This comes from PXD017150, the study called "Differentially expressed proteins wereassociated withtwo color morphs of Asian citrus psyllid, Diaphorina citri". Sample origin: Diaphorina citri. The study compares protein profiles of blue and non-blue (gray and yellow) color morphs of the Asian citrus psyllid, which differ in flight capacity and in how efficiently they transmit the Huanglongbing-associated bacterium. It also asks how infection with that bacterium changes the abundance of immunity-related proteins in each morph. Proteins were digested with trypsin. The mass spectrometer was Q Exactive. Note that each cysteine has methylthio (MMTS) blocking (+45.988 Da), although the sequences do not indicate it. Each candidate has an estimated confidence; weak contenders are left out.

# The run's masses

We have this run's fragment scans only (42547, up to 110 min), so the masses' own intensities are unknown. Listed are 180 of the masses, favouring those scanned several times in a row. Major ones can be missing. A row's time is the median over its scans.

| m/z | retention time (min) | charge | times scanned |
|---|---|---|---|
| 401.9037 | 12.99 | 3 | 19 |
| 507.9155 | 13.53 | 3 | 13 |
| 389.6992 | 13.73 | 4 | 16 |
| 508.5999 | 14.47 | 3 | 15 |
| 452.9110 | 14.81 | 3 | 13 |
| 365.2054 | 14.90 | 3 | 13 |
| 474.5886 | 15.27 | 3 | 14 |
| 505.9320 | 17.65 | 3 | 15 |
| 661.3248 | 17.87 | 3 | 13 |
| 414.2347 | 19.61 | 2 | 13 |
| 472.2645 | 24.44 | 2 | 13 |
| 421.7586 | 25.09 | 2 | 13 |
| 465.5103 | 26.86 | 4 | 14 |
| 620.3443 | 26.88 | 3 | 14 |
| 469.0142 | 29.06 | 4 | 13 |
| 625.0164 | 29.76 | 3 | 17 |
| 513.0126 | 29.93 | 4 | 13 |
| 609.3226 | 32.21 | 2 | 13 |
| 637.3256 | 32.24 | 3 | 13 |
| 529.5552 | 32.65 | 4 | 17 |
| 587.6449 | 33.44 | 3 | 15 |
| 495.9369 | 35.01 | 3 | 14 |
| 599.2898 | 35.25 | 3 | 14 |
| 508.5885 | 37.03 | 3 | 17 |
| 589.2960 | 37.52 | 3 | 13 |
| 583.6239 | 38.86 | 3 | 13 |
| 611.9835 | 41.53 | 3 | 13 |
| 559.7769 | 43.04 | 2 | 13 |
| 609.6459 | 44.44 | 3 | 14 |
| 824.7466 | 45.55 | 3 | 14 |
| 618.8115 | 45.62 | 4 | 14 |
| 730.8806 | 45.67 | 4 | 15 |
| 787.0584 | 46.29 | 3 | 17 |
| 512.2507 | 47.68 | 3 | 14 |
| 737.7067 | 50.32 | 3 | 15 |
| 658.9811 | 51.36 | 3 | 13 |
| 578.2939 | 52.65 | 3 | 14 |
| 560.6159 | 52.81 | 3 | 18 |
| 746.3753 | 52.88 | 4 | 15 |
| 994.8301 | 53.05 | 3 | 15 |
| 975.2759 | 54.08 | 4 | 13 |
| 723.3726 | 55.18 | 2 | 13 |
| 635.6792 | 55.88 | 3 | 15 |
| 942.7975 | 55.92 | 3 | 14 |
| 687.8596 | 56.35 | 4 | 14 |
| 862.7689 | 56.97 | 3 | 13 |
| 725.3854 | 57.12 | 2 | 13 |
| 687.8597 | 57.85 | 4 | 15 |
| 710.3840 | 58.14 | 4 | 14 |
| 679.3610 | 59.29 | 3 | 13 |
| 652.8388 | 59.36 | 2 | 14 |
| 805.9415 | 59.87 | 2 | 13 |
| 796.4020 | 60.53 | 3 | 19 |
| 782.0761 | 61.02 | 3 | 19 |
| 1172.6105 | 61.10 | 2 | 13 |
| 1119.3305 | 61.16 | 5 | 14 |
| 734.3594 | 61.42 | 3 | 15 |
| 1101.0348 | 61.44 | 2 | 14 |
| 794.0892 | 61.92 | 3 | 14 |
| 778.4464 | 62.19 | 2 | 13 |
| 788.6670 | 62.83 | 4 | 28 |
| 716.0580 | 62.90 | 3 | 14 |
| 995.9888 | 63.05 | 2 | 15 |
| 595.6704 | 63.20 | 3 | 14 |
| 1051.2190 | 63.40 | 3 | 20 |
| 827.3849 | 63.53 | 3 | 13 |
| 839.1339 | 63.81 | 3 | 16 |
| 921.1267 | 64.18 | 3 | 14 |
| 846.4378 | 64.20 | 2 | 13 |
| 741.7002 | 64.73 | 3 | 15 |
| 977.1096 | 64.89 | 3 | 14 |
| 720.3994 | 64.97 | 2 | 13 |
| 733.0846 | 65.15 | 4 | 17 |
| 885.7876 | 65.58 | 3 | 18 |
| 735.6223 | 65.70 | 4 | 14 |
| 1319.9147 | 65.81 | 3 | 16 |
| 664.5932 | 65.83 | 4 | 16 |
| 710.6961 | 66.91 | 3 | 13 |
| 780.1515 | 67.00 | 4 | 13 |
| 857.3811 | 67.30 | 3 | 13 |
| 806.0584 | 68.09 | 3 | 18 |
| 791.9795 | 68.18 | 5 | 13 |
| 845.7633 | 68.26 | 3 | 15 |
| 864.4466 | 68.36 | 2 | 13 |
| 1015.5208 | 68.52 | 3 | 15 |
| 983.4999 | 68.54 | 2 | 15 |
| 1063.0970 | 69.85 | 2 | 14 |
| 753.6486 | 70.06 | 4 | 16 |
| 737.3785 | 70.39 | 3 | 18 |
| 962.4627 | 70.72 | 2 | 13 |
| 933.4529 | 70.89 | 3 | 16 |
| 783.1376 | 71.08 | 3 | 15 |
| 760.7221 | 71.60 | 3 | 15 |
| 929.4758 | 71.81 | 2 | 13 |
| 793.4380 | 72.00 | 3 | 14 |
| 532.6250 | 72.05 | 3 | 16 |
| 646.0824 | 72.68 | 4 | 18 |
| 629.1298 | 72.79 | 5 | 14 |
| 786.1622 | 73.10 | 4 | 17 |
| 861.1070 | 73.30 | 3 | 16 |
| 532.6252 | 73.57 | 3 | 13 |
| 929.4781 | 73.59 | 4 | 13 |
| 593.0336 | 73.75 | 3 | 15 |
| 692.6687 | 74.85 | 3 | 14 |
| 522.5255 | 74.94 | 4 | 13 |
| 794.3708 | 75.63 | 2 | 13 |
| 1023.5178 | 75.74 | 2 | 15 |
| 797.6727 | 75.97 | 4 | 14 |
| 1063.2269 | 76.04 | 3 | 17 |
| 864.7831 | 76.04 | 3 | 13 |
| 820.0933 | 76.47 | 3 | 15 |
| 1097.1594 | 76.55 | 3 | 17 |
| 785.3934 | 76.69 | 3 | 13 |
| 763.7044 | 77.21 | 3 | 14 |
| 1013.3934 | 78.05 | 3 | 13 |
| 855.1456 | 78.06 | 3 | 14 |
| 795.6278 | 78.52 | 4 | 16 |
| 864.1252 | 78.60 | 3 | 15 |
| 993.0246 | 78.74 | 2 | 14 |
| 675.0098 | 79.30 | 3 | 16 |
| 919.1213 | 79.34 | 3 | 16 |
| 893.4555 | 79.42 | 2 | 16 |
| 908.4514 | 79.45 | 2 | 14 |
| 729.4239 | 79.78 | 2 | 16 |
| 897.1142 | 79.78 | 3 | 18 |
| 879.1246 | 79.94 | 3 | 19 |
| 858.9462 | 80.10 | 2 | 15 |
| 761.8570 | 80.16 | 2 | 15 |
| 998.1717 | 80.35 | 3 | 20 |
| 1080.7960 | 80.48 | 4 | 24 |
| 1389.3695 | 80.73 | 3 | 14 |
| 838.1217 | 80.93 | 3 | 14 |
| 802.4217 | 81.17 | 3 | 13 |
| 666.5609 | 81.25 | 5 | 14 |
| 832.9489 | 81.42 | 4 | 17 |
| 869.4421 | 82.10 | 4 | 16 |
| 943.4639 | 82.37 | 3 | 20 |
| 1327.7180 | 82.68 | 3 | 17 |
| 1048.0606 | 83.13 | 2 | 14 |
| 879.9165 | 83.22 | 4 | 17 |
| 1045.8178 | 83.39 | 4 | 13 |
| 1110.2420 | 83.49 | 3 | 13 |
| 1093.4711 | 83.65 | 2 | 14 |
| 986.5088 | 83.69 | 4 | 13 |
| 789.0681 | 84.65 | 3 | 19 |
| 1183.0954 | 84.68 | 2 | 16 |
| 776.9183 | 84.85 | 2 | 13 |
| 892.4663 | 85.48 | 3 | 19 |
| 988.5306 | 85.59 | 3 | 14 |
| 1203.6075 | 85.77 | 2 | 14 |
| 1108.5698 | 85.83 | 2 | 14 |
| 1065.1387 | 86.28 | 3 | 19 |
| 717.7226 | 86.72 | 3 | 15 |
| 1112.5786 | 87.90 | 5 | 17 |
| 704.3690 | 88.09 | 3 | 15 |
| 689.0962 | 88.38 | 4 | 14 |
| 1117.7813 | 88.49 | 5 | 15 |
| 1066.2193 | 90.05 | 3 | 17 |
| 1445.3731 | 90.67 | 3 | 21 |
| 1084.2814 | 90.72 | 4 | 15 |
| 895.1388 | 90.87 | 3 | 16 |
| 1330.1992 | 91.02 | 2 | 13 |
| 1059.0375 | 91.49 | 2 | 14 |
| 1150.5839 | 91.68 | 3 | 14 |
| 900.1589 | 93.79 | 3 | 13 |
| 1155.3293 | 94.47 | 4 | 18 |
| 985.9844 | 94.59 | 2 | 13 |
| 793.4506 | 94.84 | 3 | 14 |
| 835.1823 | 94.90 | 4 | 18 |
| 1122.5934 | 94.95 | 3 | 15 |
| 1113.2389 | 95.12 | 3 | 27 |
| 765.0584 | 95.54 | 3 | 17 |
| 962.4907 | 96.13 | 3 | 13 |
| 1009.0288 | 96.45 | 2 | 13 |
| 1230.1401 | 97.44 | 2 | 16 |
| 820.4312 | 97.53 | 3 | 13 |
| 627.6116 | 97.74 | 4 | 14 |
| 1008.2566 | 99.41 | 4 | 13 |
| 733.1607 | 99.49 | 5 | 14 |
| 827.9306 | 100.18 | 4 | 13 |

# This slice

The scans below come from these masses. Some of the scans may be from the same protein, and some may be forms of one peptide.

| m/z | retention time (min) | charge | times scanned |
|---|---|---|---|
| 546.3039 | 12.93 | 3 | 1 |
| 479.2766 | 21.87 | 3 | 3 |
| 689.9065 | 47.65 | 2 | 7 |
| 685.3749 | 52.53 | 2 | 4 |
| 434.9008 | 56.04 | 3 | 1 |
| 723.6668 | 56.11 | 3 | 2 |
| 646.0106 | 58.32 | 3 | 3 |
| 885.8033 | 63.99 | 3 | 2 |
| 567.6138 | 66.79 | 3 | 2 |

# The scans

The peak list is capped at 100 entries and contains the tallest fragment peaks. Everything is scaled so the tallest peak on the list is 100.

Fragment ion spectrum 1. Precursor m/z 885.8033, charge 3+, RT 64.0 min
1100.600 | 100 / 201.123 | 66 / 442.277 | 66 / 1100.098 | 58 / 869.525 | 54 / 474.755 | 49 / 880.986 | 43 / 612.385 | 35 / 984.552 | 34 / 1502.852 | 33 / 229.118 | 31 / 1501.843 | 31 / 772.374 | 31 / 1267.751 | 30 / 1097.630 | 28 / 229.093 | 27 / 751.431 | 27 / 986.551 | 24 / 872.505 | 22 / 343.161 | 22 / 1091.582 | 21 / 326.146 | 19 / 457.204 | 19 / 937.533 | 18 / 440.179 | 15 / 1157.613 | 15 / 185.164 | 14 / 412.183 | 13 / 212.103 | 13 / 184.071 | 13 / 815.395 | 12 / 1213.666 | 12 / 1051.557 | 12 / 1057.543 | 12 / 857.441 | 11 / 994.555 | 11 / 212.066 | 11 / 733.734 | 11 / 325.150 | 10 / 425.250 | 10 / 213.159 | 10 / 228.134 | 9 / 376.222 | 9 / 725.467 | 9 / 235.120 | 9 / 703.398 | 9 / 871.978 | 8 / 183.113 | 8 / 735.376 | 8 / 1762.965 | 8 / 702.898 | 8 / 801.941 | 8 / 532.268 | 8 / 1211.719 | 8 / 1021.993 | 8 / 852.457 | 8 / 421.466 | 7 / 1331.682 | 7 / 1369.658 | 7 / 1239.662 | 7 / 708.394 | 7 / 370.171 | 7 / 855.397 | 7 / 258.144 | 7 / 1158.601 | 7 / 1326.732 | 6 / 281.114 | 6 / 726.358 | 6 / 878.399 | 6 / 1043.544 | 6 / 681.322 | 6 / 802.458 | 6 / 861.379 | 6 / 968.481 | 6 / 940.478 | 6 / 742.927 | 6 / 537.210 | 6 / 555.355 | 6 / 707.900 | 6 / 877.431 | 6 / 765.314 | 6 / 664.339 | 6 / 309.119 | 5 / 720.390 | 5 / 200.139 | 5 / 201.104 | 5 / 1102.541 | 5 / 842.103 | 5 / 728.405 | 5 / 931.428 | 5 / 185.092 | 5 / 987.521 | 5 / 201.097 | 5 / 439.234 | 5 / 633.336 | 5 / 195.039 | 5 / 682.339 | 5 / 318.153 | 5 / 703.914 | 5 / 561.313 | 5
Ions assigned:
  200.139 int LN-CO
  201.097 int NN-CO
  201.123 a2
  212.103 int NP
  228.134 int LN
  229.093 int NN
  229.118 b2
  235.120 int PH
  258.144 int GSI
  325.150 b3-H2O
  326.146 int NNP
  343.161 b3
  425.250 y4-NH3
  440.179 b4-NH3
  442.277 y4
  457.204 b4
  555.355 y5
  612.385 y6
  633.336 int PHGLID
  702.898 y14(2+)
  703.398 y14(2+)+i
  725.467 y7
  742.927 y15-NH3(2+)
  751.431 y15(2+)
  765.314 b7-NH3
  801.941 y16(2+)
  869.525 y9
  871.978 y18-H2O(2+)
  877.431 b8-H2O
  878.399 b8-NH3
  880.986 y18(2+)
  937.533 y19(2+)
  984.552 y10
  994.555 y20(2+)
  1051.557 y21(2+)
  1091.582 y22-NH3(2+)
  1097.630 y11
  1100.098 y22(2+)
  1100.600 y22(2+)+i
  1267.751 y13
  1501.843 y15
  1502.852 y15+i
First choice: DLNNPNNLGTTPHGLIDGSIGIPGLR
Chance of being right: 0.99
From: Uncharacterized protein LOC103520996 (LOC103520996, A0A3Q0JLF4)

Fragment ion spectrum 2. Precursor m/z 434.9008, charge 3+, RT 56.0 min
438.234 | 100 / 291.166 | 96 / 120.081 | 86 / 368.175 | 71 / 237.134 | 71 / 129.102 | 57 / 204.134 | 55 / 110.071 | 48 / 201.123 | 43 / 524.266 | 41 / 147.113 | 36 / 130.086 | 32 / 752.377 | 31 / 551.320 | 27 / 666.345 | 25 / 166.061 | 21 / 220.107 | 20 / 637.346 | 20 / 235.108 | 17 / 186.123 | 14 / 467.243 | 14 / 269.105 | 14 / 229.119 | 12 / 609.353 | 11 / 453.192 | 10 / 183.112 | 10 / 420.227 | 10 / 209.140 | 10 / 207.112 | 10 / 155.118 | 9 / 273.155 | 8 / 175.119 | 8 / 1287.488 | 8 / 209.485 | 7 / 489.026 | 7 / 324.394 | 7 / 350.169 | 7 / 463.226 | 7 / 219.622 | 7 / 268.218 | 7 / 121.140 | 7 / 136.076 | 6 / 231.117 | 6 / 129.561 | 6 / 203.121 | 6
Ions assigned:
  110.071 imm H
  120.081 imm F
  129.102 y1-H2O
  130.086 y1-NH3
  147.113 y1
  186.123 y2-H2O
  201.123 int LD-CO
  203.121 int MV-CO
  204.134 y2
  207.112 int FS-CO
  209.140 a2
  219.622 y4(2+)
  229.119 int LD
  231.117 int MV
  235.108 int FS
  237.134 b2
  269.105 int HM
  273.155 y3-H2O
  291.166 y3
  368.175 b3
  420.227 y4-H2O
  438.234 y4
  467.243 b4
  524.266 b5
  551.320 y5
  609.353 a6
  637.346 b6
  666.345 y6
  752.377 b7
First choice: VHMVGLDIFSGK
Chance of being right: 0.99
From: Eukaryotic translation initiation factor 5A (LOC103508849, A0A1S3D1W7)

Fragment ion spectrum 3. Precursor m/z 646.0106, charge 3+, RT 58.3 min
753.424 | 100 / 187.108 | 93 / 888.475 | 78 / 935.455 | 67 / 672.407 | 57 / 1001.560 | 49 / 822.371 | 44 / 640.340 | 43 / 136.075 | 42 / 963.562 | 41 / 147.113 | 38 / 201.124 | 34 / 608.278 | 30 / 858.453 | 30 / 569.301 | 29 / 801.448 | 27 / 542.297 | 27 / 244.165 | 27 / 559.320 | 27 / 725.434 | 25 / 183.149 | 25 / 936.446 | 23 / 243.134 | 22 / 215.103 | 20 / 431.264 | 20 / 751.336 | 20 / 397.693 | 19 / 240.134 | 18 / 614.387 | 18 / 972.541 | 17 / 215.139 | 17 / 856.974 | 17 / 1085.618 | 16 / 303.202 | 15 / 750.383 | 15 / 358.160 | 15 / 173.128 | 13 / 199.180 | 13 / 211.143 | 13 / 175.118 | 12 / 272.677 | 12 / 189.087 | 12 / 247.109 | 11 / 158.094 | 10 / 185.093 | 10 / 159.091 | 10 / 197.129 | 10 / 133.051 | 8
Ions assigned:
  147.113 y1
  187.108 a2
  215.103 b2
  215.139 int EI-CO
  243.134 int EI
  303.202 y3
  431.264 y4
  542.297 y5-NH3
  559.320 y5
  640.340 parent-NH3(3+)
  672.407 y6
  751.336 b7
  801.448 y7
  822.371 b8
  888.475 y8
  935.455 b9
  1001.560 y9
First choice: DVDAVHNALLSEIQQGVK
Chance of being right: 0.99
From: Uncharacterized protein LOC113466820 (LOC113466820, A0A3Q0IPV5)
Further peaks fit a co-eluting peptide: SLRPDALPLIEDLEKPK, charge 3, m/z 645.37; its peaks: b2 201.124, y2 244.165, b5 569.301, y5 614.387, b7 753.424, y7 858.453, b9 963.562

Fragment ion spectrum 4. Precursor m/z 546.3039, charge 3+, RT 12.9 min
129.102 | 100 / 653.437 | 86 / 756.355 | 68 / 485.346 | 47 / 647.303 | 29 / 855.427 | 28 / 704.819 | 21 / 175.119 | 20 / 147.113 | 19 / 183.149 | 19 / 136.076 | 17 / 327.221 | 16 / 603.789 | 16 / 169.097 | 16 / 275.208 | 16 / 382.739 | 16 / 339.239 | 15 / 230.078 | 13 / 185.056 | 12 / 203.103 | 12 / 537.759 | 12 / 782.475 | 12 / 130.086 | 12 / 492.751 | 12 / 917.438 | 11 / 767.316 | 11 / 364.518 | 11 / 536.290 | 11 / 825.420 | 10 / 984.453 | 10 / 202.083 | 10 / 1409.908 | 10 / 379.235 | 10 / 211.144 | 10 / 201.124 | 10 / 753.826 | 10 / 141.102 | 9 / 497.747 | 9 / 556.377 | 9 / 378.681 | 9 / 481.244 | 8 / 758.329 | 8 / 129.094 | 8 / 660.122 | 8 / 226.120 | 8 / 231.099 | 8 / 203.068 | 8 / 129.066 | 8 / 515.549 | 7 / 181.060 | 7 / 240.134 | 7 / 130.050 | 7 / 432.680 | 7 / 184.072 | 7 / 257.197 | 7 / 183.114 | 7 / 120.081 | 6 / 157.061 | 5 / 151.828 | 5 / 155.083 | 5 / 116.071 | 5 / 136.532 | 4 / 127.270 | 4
Ions assigned:
  129.102 y1-H2O
  130.086 y1-NH3
  147.113 y1
  257.197 y2-H2O
  275.208 y2
  327.221 y6(2+)
  339.239 int PIK
  378.681 b8(2+)
  379.235 int PAPI
  382.739 y7-H2O(2+)
  481.244 b5-H2O
  485.346 y4
  556.377 y5
  653.437 y6
  756.355 b8
  782.475 y7
  855.427 b9
  984.453 b10
First choice: KPASN[Deamidated]GAEVEPAPIKK
Chance of being right: 0.85
From: Uncharacterized protein LOC113466820 (LOC113466820, A0A3Q0IPV5)

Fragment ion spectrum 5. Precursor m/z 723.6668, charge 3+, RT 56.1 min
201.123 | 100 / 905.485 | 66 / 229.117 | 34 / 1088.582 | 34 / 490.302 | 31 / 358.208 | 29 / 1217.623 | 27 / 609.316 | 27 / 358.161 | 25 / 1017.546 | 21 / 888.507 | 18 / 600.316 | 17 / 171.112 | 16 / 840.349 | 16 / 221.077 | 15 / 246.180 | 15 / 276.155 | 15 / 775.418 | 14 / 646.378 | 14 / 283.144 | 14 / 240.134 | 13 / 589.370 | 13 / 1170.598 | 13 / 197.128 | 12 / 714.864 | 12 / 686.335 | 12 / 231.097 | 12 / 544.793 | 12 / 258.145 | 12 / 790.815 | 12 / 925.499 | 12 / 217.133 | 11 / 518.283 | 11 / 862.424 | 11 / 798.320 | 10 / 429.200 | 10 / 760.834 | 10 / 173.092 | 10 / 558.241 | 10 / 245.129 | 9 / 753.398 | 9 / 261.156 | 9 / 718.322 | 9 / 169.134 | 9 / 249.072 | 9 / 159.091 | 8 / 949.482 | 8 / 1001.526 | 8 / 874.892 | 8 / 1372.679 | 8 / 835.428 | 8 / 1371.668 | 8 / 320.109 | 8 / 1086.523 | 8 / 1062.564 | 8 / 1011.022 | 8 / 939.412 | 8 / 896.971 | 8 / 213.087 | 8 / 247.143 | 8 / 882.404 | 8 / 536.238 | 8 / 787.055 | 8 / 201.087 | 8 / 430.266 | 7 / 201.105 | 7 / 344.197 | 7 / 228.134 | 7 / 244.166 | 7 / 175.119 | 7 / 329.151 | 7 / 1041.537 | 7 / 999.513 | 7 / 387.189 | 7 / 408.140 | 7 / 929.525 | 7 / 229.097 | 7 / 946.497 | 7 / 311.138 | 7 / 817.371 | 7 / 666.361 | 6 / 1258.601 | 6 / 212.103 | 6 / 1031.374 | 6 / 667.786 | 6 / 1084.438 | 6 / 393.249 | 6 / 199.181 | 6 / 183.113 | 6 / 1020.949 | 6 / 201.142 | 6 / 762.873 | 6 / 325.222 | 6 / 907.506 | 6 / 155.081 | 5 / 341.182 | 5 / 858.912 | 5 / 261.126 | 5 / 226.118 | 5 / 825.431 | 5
Ions assigned:
  197.128 y3(2+)
  246.180 y2
  393.249 y3
  490.302 y4
  536.238 b4
  589.370 y5
  667.786 b11(2+)
  686.335 y12(2+)
  760.834 y13(2+)
  790.815 b13(2+)
  798.320 b6
  817.371 y14(2+)
  835.428 y7
  840.349 b14(2+)
  874.892 y15(2+)
  939.412 y16(2+)
  949.482 y8
  1020.949 y17(2+)
  1086.523 y9
  1371.668 y12
  1372.679 y12+i
First choice: KYEDICPSTHNMDVPFVK
Chance of being right: 0.99
From: Eukaryotic translation initiation factor 5A (LOC103508849, A0A1S3D1W7)

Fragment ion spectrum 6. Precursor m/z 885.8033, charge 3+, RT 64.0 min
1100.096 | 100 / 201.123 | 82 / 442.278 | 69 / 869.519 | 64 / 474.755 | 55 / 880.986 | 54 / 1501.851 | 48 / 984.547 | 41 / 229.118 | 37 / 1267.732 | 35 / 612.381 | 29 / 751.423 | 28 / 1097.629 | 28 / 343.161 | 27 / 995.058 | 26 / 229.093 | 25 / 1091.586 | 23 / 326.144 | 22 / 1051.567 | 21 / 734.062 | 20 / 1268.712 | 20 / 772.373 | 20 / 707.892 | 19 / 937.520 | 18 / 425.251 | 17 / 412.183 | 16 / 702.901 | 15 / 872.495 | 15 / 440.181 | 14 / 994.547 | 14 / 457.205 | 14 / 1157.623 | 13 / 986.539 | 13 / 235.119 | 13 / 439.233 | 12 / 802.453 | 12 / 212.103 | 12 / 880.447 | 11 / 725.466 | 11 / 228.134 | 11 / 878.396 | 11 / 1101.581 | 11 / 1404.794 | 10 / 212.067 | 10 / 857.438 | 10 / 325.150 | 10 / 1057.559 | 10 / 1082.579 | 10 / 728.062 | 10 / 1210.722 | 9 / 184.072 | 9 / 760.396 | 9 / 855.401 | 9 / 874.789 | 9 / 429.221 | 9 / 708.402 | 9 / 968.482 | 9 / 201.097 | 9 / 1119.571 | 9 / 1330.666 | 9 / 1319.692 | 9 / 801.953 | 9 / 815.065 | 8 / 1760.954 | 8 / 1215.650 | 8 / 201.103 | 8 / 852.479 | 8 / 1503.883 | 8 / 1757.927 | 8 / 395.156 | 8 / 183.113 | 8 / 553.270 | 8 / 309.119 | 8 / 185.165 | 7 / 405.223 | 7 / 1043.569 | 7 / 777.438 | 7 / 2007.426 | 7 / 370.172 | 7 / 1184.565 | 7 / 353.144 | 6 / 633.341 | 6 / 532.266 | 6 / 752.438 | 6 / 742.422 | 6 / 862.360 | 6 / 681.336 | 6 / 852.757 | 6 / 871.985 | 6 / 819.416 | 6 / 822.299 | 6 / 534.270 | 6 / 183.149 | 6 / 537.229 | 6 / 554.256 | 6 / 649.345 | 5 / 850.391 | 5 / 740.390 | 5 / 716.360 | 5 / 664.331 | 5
The same precursor as scan 1 and at about the same time. The peaks in common include that scan's y15, y15(2+), y16(2+), y18(2+), y19(2+), y20(2+), y21(2+) and y22(2+).
Ions assigned:
  201.097 int NN-CO
  201.123 a2
  212.103 int NP
  228.134 int LN
  229.093 int NN
  229.118 b2
  235.119 int PH
  325.150 b3-H2O
  326.144 int NNP
  343.161 b3
  405.223 int PHGL
  425.251 y4-NH3
  439.233 int LNNP
  440.181 b4-NH3
  442.278 y4
  457.205 b4
  537.229 b5-NH3
  554.256 b5
  612.381 y6
  702.901 y14(2+)
  725.466 y7
  742.422 y15-H2O(2+)
  751.423 y15(2+)
  801.953 y16(2+)
  802.453 y16(2+)+i
  852.479 y17(2+)
  869.519 y9
  871.985 y18-H2O(2+)
  878.396 b8-NH3
  880.986 y18(2+)
  937.520 y19(2+)
  984.547 y10
  994.547 y20(2+)
  995.058 y20(2+)+i
  1051.567 y21(2+)
  1091.586 y22-NH3(2+)
  1097.629 y11
  1100.096 y22(2+)
  1210.722 y12
  1267.732 y13
  1404.794 y14
  1501.851 y15
  1760.954 y18
First choice: DLNNPNNLGTTPHGLIDGSIGIPGLR
Chance of being right: 0.99
From: Uncharacterized protein LOC103520996 (LOC103520996, A0A3Q0JLF4)

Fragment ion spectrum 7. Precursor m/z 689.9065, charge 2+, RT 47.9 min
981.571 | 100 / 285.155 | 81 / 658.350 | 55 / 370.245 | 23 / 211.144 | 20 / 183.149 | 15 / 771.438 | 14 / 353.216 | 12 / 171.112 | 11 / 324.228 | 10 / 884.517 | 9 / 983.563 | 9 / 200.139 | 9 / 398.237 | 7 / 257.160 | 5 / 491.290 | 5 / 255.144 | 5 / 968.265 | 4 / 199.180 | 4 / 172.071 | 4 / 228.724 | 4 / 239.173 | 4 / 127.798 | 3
Ions assigned:
  171.112 b2
  172.071 int GN
  183.149 int LP-CO
  211.144 int LP
  255.144 y2-NH3
  257.160 a3
  285.155 b3
  324.228 int LPI
  370.245 a4
  398.237 b4
  491.290 y9(2+)
  658.350 y6
  771.438 y7
  884.517 y8
  981.571 y9
First choice: LGNLPIIPTTSPR
Chance of being right: 0.99
From: Uncharacterized protein LOC103520996 (LOC103520996, A0A3Q0JLF4)

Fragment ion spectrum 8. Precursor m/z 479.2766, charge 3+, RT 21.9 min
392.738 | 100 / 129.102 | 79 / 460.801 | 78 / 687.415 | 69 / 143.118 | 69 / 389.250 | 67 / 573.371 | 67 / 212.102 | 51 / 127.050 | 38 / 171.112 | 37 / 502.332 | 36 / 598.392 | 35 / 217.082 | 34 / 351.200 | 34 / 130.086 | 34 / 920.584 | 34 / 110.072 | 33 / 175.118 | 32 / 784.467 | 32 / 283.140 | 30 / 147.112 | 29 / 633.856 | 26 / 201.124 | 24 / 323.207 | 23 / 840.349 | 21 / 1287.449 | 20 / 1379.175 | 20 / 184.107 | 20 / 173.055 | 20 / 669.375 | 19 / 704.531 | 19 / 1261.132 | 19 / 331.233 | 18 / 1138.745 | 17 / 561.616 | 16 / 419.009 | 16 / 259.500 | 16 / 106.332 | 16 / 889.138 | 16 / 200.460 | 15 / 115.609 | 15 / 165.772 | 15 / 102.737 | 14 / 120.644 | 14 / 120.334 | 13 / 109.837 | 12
Ions assigned:
  129.102 y1-H2O
  130.086 y1-NH3
  143.118 a2
  147.112 y1
  171.112 b2
  323.207 int PPK
  331.233 y3
  460.801 y9(2+)
  598.392 y6
  920.584 y9
First choice: VASEEPPKPAVALK
Chance of being right: 0.90
From: MICOS complex subunit (LOC103505869, A0A1S3CV66)

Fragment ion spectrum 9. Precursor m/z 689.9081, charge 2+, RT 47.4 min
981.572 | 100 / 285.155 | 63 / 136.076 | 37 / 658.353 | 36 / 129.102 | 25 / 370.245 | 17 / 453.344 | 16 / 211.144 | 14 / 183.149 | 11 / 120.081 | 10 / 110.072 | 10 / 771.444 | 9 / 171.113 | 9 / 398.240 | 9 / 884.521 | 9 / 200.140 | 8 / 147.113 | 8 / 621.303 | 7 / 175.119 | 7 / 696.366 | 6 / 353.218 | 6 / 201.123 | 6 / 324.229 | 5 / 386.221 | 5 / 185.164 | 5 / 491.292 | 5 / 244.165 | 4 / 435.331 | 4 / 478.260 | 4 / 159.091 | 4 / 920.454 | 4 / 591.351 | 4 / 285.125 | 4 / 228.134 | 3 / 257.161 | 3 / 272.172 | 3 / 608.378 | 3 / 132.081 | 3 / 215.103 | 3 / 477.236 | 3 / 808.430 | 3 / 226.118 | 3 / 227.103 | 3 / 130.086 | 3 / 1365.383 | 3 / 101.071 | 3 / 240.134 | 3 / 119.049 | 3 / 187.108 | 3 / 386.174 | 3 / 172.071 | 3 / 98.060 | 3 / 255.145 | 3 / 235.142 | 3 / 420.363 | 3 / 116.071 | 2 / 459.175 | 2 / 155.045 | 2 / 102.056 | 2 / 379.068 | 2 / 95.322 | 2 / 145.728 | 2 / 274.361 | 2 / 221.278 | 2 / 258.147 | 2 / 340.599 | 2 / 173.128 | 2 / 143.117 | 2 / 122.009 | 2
Same precursor as scan 7. The peaks in common include that scan's b2, b3, b4, y6, y7, y8, y9 and y9(2+).
Ions assigned:
  143.117 a2
  171.113 b2
  172.071 int GN
  175.119 y1
  183.149 int LP-CO
  200.140 int NL-CO
  211.144 int LP
  228.134 int NL
  255.145 y2-NH3
  257.161 a3
  272.172 y2
  285.155 b3
  324.229 int LPI
  370.245 a4
  386.221 y7(2+)
  398.240 b4
  491.292 y9(2+)
  591.351 b6-NH3
  608.378 b6
  658.353 y6
  771.444 y7
  884.521 y8
  981.572 y9
First choice: LGNLPIIPTTSPR
Chance of being right: 0.99
From: Uncharacterized protein LOC103520996 (LOC103520996, A0A3Q0JLF4)

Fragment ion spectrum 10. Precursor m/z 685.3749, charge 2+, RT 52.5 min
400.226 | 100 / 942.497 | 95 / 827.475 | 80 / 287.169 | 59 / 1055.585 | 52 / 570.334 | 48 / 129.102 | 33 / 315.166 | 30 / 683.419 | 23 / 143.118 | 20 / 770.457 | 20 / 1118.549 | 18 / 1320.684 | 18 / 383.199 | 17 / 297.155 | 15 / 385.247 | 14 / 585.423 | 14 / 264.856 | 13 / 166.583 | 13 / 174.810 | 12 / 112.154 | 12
Ions assigned:
  287.169 a4
  297.155 b4-H2O
  315.166 b4
  383.199 y4-NH3
  400.226 y4
  570.334 y6
  683.419 y7
  770.457 y8
  827.475 y9
  942.497 y10
  1055.585 y11
First choice: GSGLIDGSIGIPGAR
Chance of being right: 0.99
From: Uncharacterized protein LOC103520996 (LOC103520996, A0A3Q0JLF4)

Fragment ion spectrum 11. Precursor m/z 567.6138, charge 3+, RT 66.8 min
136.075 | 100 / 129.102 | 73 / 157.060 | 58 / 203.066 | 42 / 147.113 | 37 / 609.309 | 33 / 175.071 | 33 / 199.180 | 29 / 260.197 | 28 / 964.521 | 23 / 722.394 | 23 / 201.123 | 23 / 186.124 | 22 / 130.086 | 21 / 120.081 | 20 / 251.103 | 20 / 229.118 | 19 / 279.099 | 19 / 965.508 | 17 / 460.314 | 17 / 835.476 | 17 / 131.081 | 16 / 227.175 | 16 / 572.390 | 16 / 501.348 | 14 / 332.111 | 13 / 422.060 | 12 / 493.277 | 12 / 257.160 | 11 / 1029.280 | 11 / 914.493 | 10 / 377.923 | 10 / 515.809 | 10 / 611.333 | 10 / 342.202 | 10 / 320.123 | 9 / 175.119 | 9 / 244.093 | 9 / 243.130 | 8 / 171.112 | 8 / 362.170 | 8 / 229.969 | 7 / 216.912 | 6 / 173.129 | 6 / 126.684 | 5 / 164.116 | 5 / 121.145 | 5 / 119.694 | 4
Ions assigned:
  129.102 y1-H2O
  130.086 y1-NH3
  136.075 imm Y
  147.113 y1
  173.129 int TV-CO
  175.071 a2
  186.124 int GK
  199.180 int LL-CO
  201.123 int TV
  203.066 b2
  227.175 int LL
  244.093 int DAG
  251.103 int DY-CO
  257.160 int AGK
  260.197 y2
  279.099 int DY
  460.314 y4
  609.309 y5
  722.394 y6
  835.476 y7
  964.521 y8
First choice: SDYDAGKELLCTVLK
Chance of being right: 0.99
From: Eukaryotic translation initiation factor 5A (LOC103508849, A0A1S3D1W7)

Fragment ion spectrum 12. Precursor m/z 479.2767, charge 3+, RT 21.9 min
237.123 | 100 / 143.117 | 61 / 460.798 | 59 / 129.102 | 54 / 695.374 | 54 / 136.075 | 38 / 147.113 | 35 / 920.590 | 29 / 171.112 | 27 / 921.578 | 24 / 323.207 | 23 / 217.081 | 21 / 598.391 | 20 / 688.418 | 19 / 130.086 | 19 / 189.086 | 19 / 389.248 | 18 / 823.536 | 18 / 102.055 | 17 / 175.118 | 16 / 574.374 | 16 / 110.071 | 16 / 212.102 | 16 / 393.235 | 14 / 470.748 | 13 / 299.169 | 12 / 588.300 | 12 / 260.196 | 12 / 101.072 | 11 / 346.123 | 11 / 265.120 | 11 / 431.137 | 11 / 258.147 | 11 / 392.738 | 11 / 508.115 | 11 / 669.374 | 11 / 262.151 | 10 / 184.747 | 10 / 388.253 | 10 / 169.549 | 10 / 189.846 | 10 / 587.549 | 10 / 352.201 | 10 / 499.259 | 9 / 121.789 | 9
Same precursor as scan 8 and at about the same time. Shared peaks include scan 8's b2, y1, y6, y9 and y9(2+).
Ions assigned:
  102.055 imm E
  129.102 y1-H2O
  130.086 y1-NH3
  143.117 a2
  147.113 y1
  171.112 b2
  258.147 b3
  260.196 y2
  323.207 int PPK
  346.123 int SEE
  460.798 y9(2+)
  598.391 y6
  823.536 y8
  920.590 y9
First choice: VASEEPPKPAVALK
Chance of being right: 0.99
From: MICOS complex subunit (LOC103505869, A0A1S3CV66)

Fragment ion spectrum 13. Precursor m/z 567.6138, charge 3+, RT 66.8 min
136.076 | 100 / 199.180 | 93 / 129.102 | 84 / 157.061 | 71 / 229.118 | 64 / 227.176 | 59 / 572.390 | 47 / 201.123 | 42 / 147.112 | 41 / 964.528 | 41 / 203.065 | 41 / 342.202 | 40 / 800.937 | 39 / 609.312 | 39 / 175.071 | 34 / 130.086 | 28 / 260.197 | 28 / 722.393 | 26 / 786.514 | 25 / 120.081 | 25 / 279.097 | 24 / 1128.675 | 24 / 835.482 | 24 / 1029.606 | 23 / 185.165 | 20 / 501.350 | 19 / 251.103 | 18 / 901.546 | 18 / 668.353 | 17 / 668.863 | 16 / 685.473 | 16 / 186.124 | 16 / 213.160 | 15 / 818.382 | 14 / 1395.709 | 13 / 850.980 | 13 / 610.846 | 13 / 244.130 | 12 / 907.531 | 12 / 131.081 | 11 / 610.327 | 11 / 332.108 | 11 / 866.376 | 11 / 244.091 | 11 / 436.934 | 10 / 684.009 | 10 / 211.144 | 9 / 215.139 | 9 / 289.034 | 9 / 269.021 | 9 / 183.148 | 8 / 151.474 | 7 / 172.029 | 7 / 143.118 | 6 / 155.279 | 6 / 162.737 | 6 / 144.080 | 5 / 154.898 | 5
The same precursor as scan 11 and at about the same time. The peaks in common include that scan's b2, y1, y2, y5, y6, y7 and y8.
Ions assigned:
  129.102 y1-H2O
  130.086 y1-NH3
  136.076 imm Y
  147.112 y1
  175.071 a2
  203.065 b2
  244.091 int DAG
  260.197 y2
  609.312 y5
  610.846 y11(2+)
  668.353 y12(2+)
  722.393 y6
  835.482 y7
  964.528 y8
First choice: SDYDAGKELLCTVLK
Chance of being right: 0.99
From: Eukaryotic translation initiation factor 5A (LOC103508849, A0A1S3D1W7)

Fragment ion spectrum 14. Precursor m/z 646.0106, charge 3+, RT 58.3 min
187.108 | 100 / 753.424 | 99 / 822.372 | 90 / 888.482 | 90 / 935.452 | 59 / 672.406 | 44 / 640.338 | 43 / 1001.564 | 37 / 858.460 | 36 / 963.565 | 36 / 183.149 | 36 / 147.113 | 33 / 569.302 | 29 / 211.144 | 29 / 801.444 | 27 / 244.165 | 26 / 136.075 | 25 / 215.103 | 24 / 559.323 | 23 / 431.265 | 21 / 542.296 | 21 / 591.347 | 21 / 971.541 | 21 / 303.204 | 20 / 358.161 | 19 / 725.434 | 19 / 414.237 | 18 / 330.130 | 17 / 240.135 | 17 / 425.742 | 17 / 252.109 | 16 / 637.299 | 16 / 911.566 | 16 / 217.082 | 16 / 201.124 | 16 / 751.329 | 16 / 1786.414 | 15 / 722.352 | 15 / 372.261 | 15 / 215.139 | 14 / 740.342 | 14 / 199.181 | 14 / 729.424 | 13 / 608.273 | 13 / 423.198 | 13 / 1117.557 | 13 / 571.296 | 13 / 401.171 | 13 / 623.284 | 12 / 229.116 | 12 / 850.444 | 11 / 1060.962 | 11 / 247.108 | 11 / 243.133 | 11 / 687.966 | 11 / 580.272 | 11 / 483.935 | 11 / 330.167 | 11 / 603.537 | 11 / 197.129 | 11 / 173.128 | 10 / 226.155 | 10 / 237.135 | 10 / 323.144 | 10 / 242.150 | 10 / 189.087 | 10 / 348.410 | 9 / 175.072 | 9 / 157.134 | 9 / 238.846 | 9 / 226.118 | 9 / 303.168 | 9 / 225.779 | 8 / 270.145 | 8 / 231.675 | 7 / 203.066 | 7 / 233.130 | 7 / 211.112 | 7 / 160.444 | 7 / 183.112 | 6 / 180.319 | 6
The same precursor as scan 3 and at about the same time. Recurring here: scan 3's y1, y3, y4, y5, y6, y7, y8 and y9.
Ions assigned:
  147.113 y1
  187.108 a2
  189.087 int SE-CO
  215.103 b2
  215.139 int EI-CO
  217.082 int SE
  237.135 int VH
  242.150 int IQ
  243.133 int EI
  252.109 int HN
  303.204 y3
  323.144 int HNA
  330.130 b3
  330.167 int LSE
  401.171 b4
  414.237 y4-NH3
  423.198 int DAVH
  431.265 y4
  542.296 y5-NH3
  559.323 y5
  637.299 b6
  640.338 parent-NH3(3+)
  672.406 y6
  751.329 b7
  801.444 y7
  822.372 b8
  888.482 y8
  935.452 b9
  1001.564 y9
  1117.557 b11-H2O
First choice: DVDAVHNALLSEIQQGVK
Chance of being right: 0.99
From: Uncharacterized protein LOC113466820 (LOC113466820, A0A3Q0IPV5)
Further peaks fit a co-eluting peptide: SLRPDALPLIEDLEKPK, charge 3, m/z 645.37; its peaks: b2 201.124, y2 244.165, y3 372.261, b5 569.302, b7 753.424, y7 858.460, b9 963.565, y8 971.541

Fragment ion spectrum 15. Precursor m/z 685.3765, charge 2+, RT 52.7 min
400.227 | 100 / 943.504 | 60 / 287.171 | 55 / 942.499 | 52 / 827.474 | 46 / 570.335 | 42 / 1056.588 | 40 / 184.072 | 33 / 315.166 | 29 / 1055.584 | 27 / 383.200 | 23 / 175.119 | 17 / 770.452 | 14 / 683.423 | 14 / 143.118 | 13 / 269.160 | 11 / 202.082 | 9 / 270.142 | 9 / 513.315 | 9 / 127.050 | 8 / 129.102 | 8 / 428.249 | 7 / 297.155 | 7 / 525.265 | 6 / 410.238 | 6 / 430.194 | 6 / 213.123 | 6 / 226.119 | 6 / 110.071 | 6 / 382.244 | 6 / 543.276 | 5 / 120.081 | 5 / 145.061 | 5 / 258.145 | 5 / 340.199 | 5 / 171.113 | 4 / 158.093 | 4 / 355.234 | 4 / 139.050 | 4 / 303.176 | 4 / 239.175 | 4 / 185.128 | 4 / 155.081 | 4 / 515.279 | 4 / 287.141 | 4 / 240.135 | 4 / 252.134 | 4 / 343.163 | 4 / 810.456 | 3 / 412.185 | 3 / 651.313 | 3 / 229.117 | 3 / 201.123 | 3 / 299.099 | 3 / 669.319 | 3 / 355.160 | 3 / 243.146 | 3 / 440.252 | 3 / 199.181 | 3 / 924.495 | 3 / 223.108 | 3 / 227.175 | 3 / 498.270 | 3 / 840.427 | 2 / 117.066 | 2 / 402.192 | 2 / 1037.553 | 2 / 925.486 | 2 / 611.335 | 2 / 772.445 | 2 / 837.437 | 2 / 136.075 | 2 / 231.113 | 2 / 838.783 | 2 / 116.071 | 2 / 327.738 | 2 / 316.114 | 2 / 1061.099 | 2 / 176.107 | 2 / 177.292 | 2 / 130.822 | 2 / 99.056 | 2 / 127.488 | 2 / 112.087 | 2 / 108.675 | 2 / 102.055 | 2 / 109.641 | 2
The same precursor as scan 10 and at about the same time. Shared peaks include scan 10's b4, y4, y6, y7, y8, y9, y10 and y11.
Ions assigned:
  112.087 imm R-NH3
  117.066 a2
  127.050 b2-H2O
  143.118 int GL-CO
  145.061 b2
  155.081 int PG
  158.093 y1-NH3
  171.113 int GL
  175.119 y1
  184.072 b3-H2O
  199.181 int LI-CO
  201.123 int SI
  202.082 b3
  226.119 int PGA
  227.175 int LI
  229.117 int ID
  240.135 int SGL-H2O
  258.145 int SGL
  287.171 a4
  297.155 b4-H2O
  303.176 y3
  315.166 b4
  383.200 y4-NH3
  400.227 y4
  410.238 b5-H2O
  428.249 b5
  513.315 y5
  515.279 a6
  525.265 b6-H2O
  543.276 b6
  570.335 y6
  669.319 b8-H2O
  683.423 y7
  770.452 y8
  827.474 y9
  924.495 y10-H2O
  942.499 y10
  943.504 y10+i
  1055.584 y11
First choice: GSGLIDGSIGIPGAR
Chance of being right: 0.99
From: Uncharacterized protein LOC103520996 (LOC103520996, A0A3Q0JLF4)

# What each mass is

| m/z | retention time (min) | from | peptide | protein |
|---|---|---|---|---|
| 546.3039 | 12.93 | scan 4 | KPASN[Deamidated]GAEVEPAPIKK | Uncharacterized protein LOC113466820 (A0A3Q0IPV5) |
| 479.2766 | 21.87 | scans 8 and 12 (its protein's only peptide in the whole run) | VASEEPPKPAVALK | MICOS complex subunit (A0A1S3CV66) (rests on one peptide) |
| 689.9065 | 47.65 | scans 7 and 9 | LGNLPIIPTTSPR | Uncharacterized protein LOC103520996 (A0A3Q0JLF4) |
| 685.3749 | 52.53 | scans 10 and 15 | GSGLIDGSIGIPGAR | Uncharacterized protein LOC103520996 (A0A3Q0JLF4) |
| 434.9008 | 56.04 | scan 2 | VHMVGLDIFSGK | Eukaryotic translation initiation factor 5A (A0A1S3D1W7) |
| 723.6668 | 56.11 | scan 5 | KYEDICPSTHNMDVPFVK | Eukaryotic translation initiation factor 5A (A0A1S3D1W7) |
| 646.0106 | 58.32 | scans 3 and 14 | DVDAVHNALLSEIQQGVK | Uncharacterized protein LOC113466820 (A0A3Q0IPV5) |
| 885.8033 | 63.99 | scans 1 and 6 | DLNNPNNLGTTPHGLIDGSIGIPGLR | Uncharacterized protein LOC103520996 (A0A3Q0JLF4) |
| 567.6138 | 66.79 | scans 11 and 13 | SDYDAGKELLCTVLK | Eukaryotic translation initiation factor 5A (A0A1S3D1W7) |

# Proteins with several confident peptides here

- Scans 1, 6, 7, 9, 10 and 15: 3 peptides of Uncharacterized protein LOC103520996 (LOC103520996, A0A3Q0JLF4). These scans cover residues 18-43 and 78-105 of its 297 residues.
- Scans 2, 5, 11 and 13: 3 peptides of Eukaryotic translation initiation factor 5A (LOC103508849, A0A1S3D1W7). These scans cover residues 58-87 and 128-142 of its 160 residues.
- Scans 3, 4 and 14: 2 peptides of Uncharacterized protein LOC113466820 (LOC113466820, A0A3Q0IPV5). These scans cover residues 34-49 and 223-240 of its 302 residues.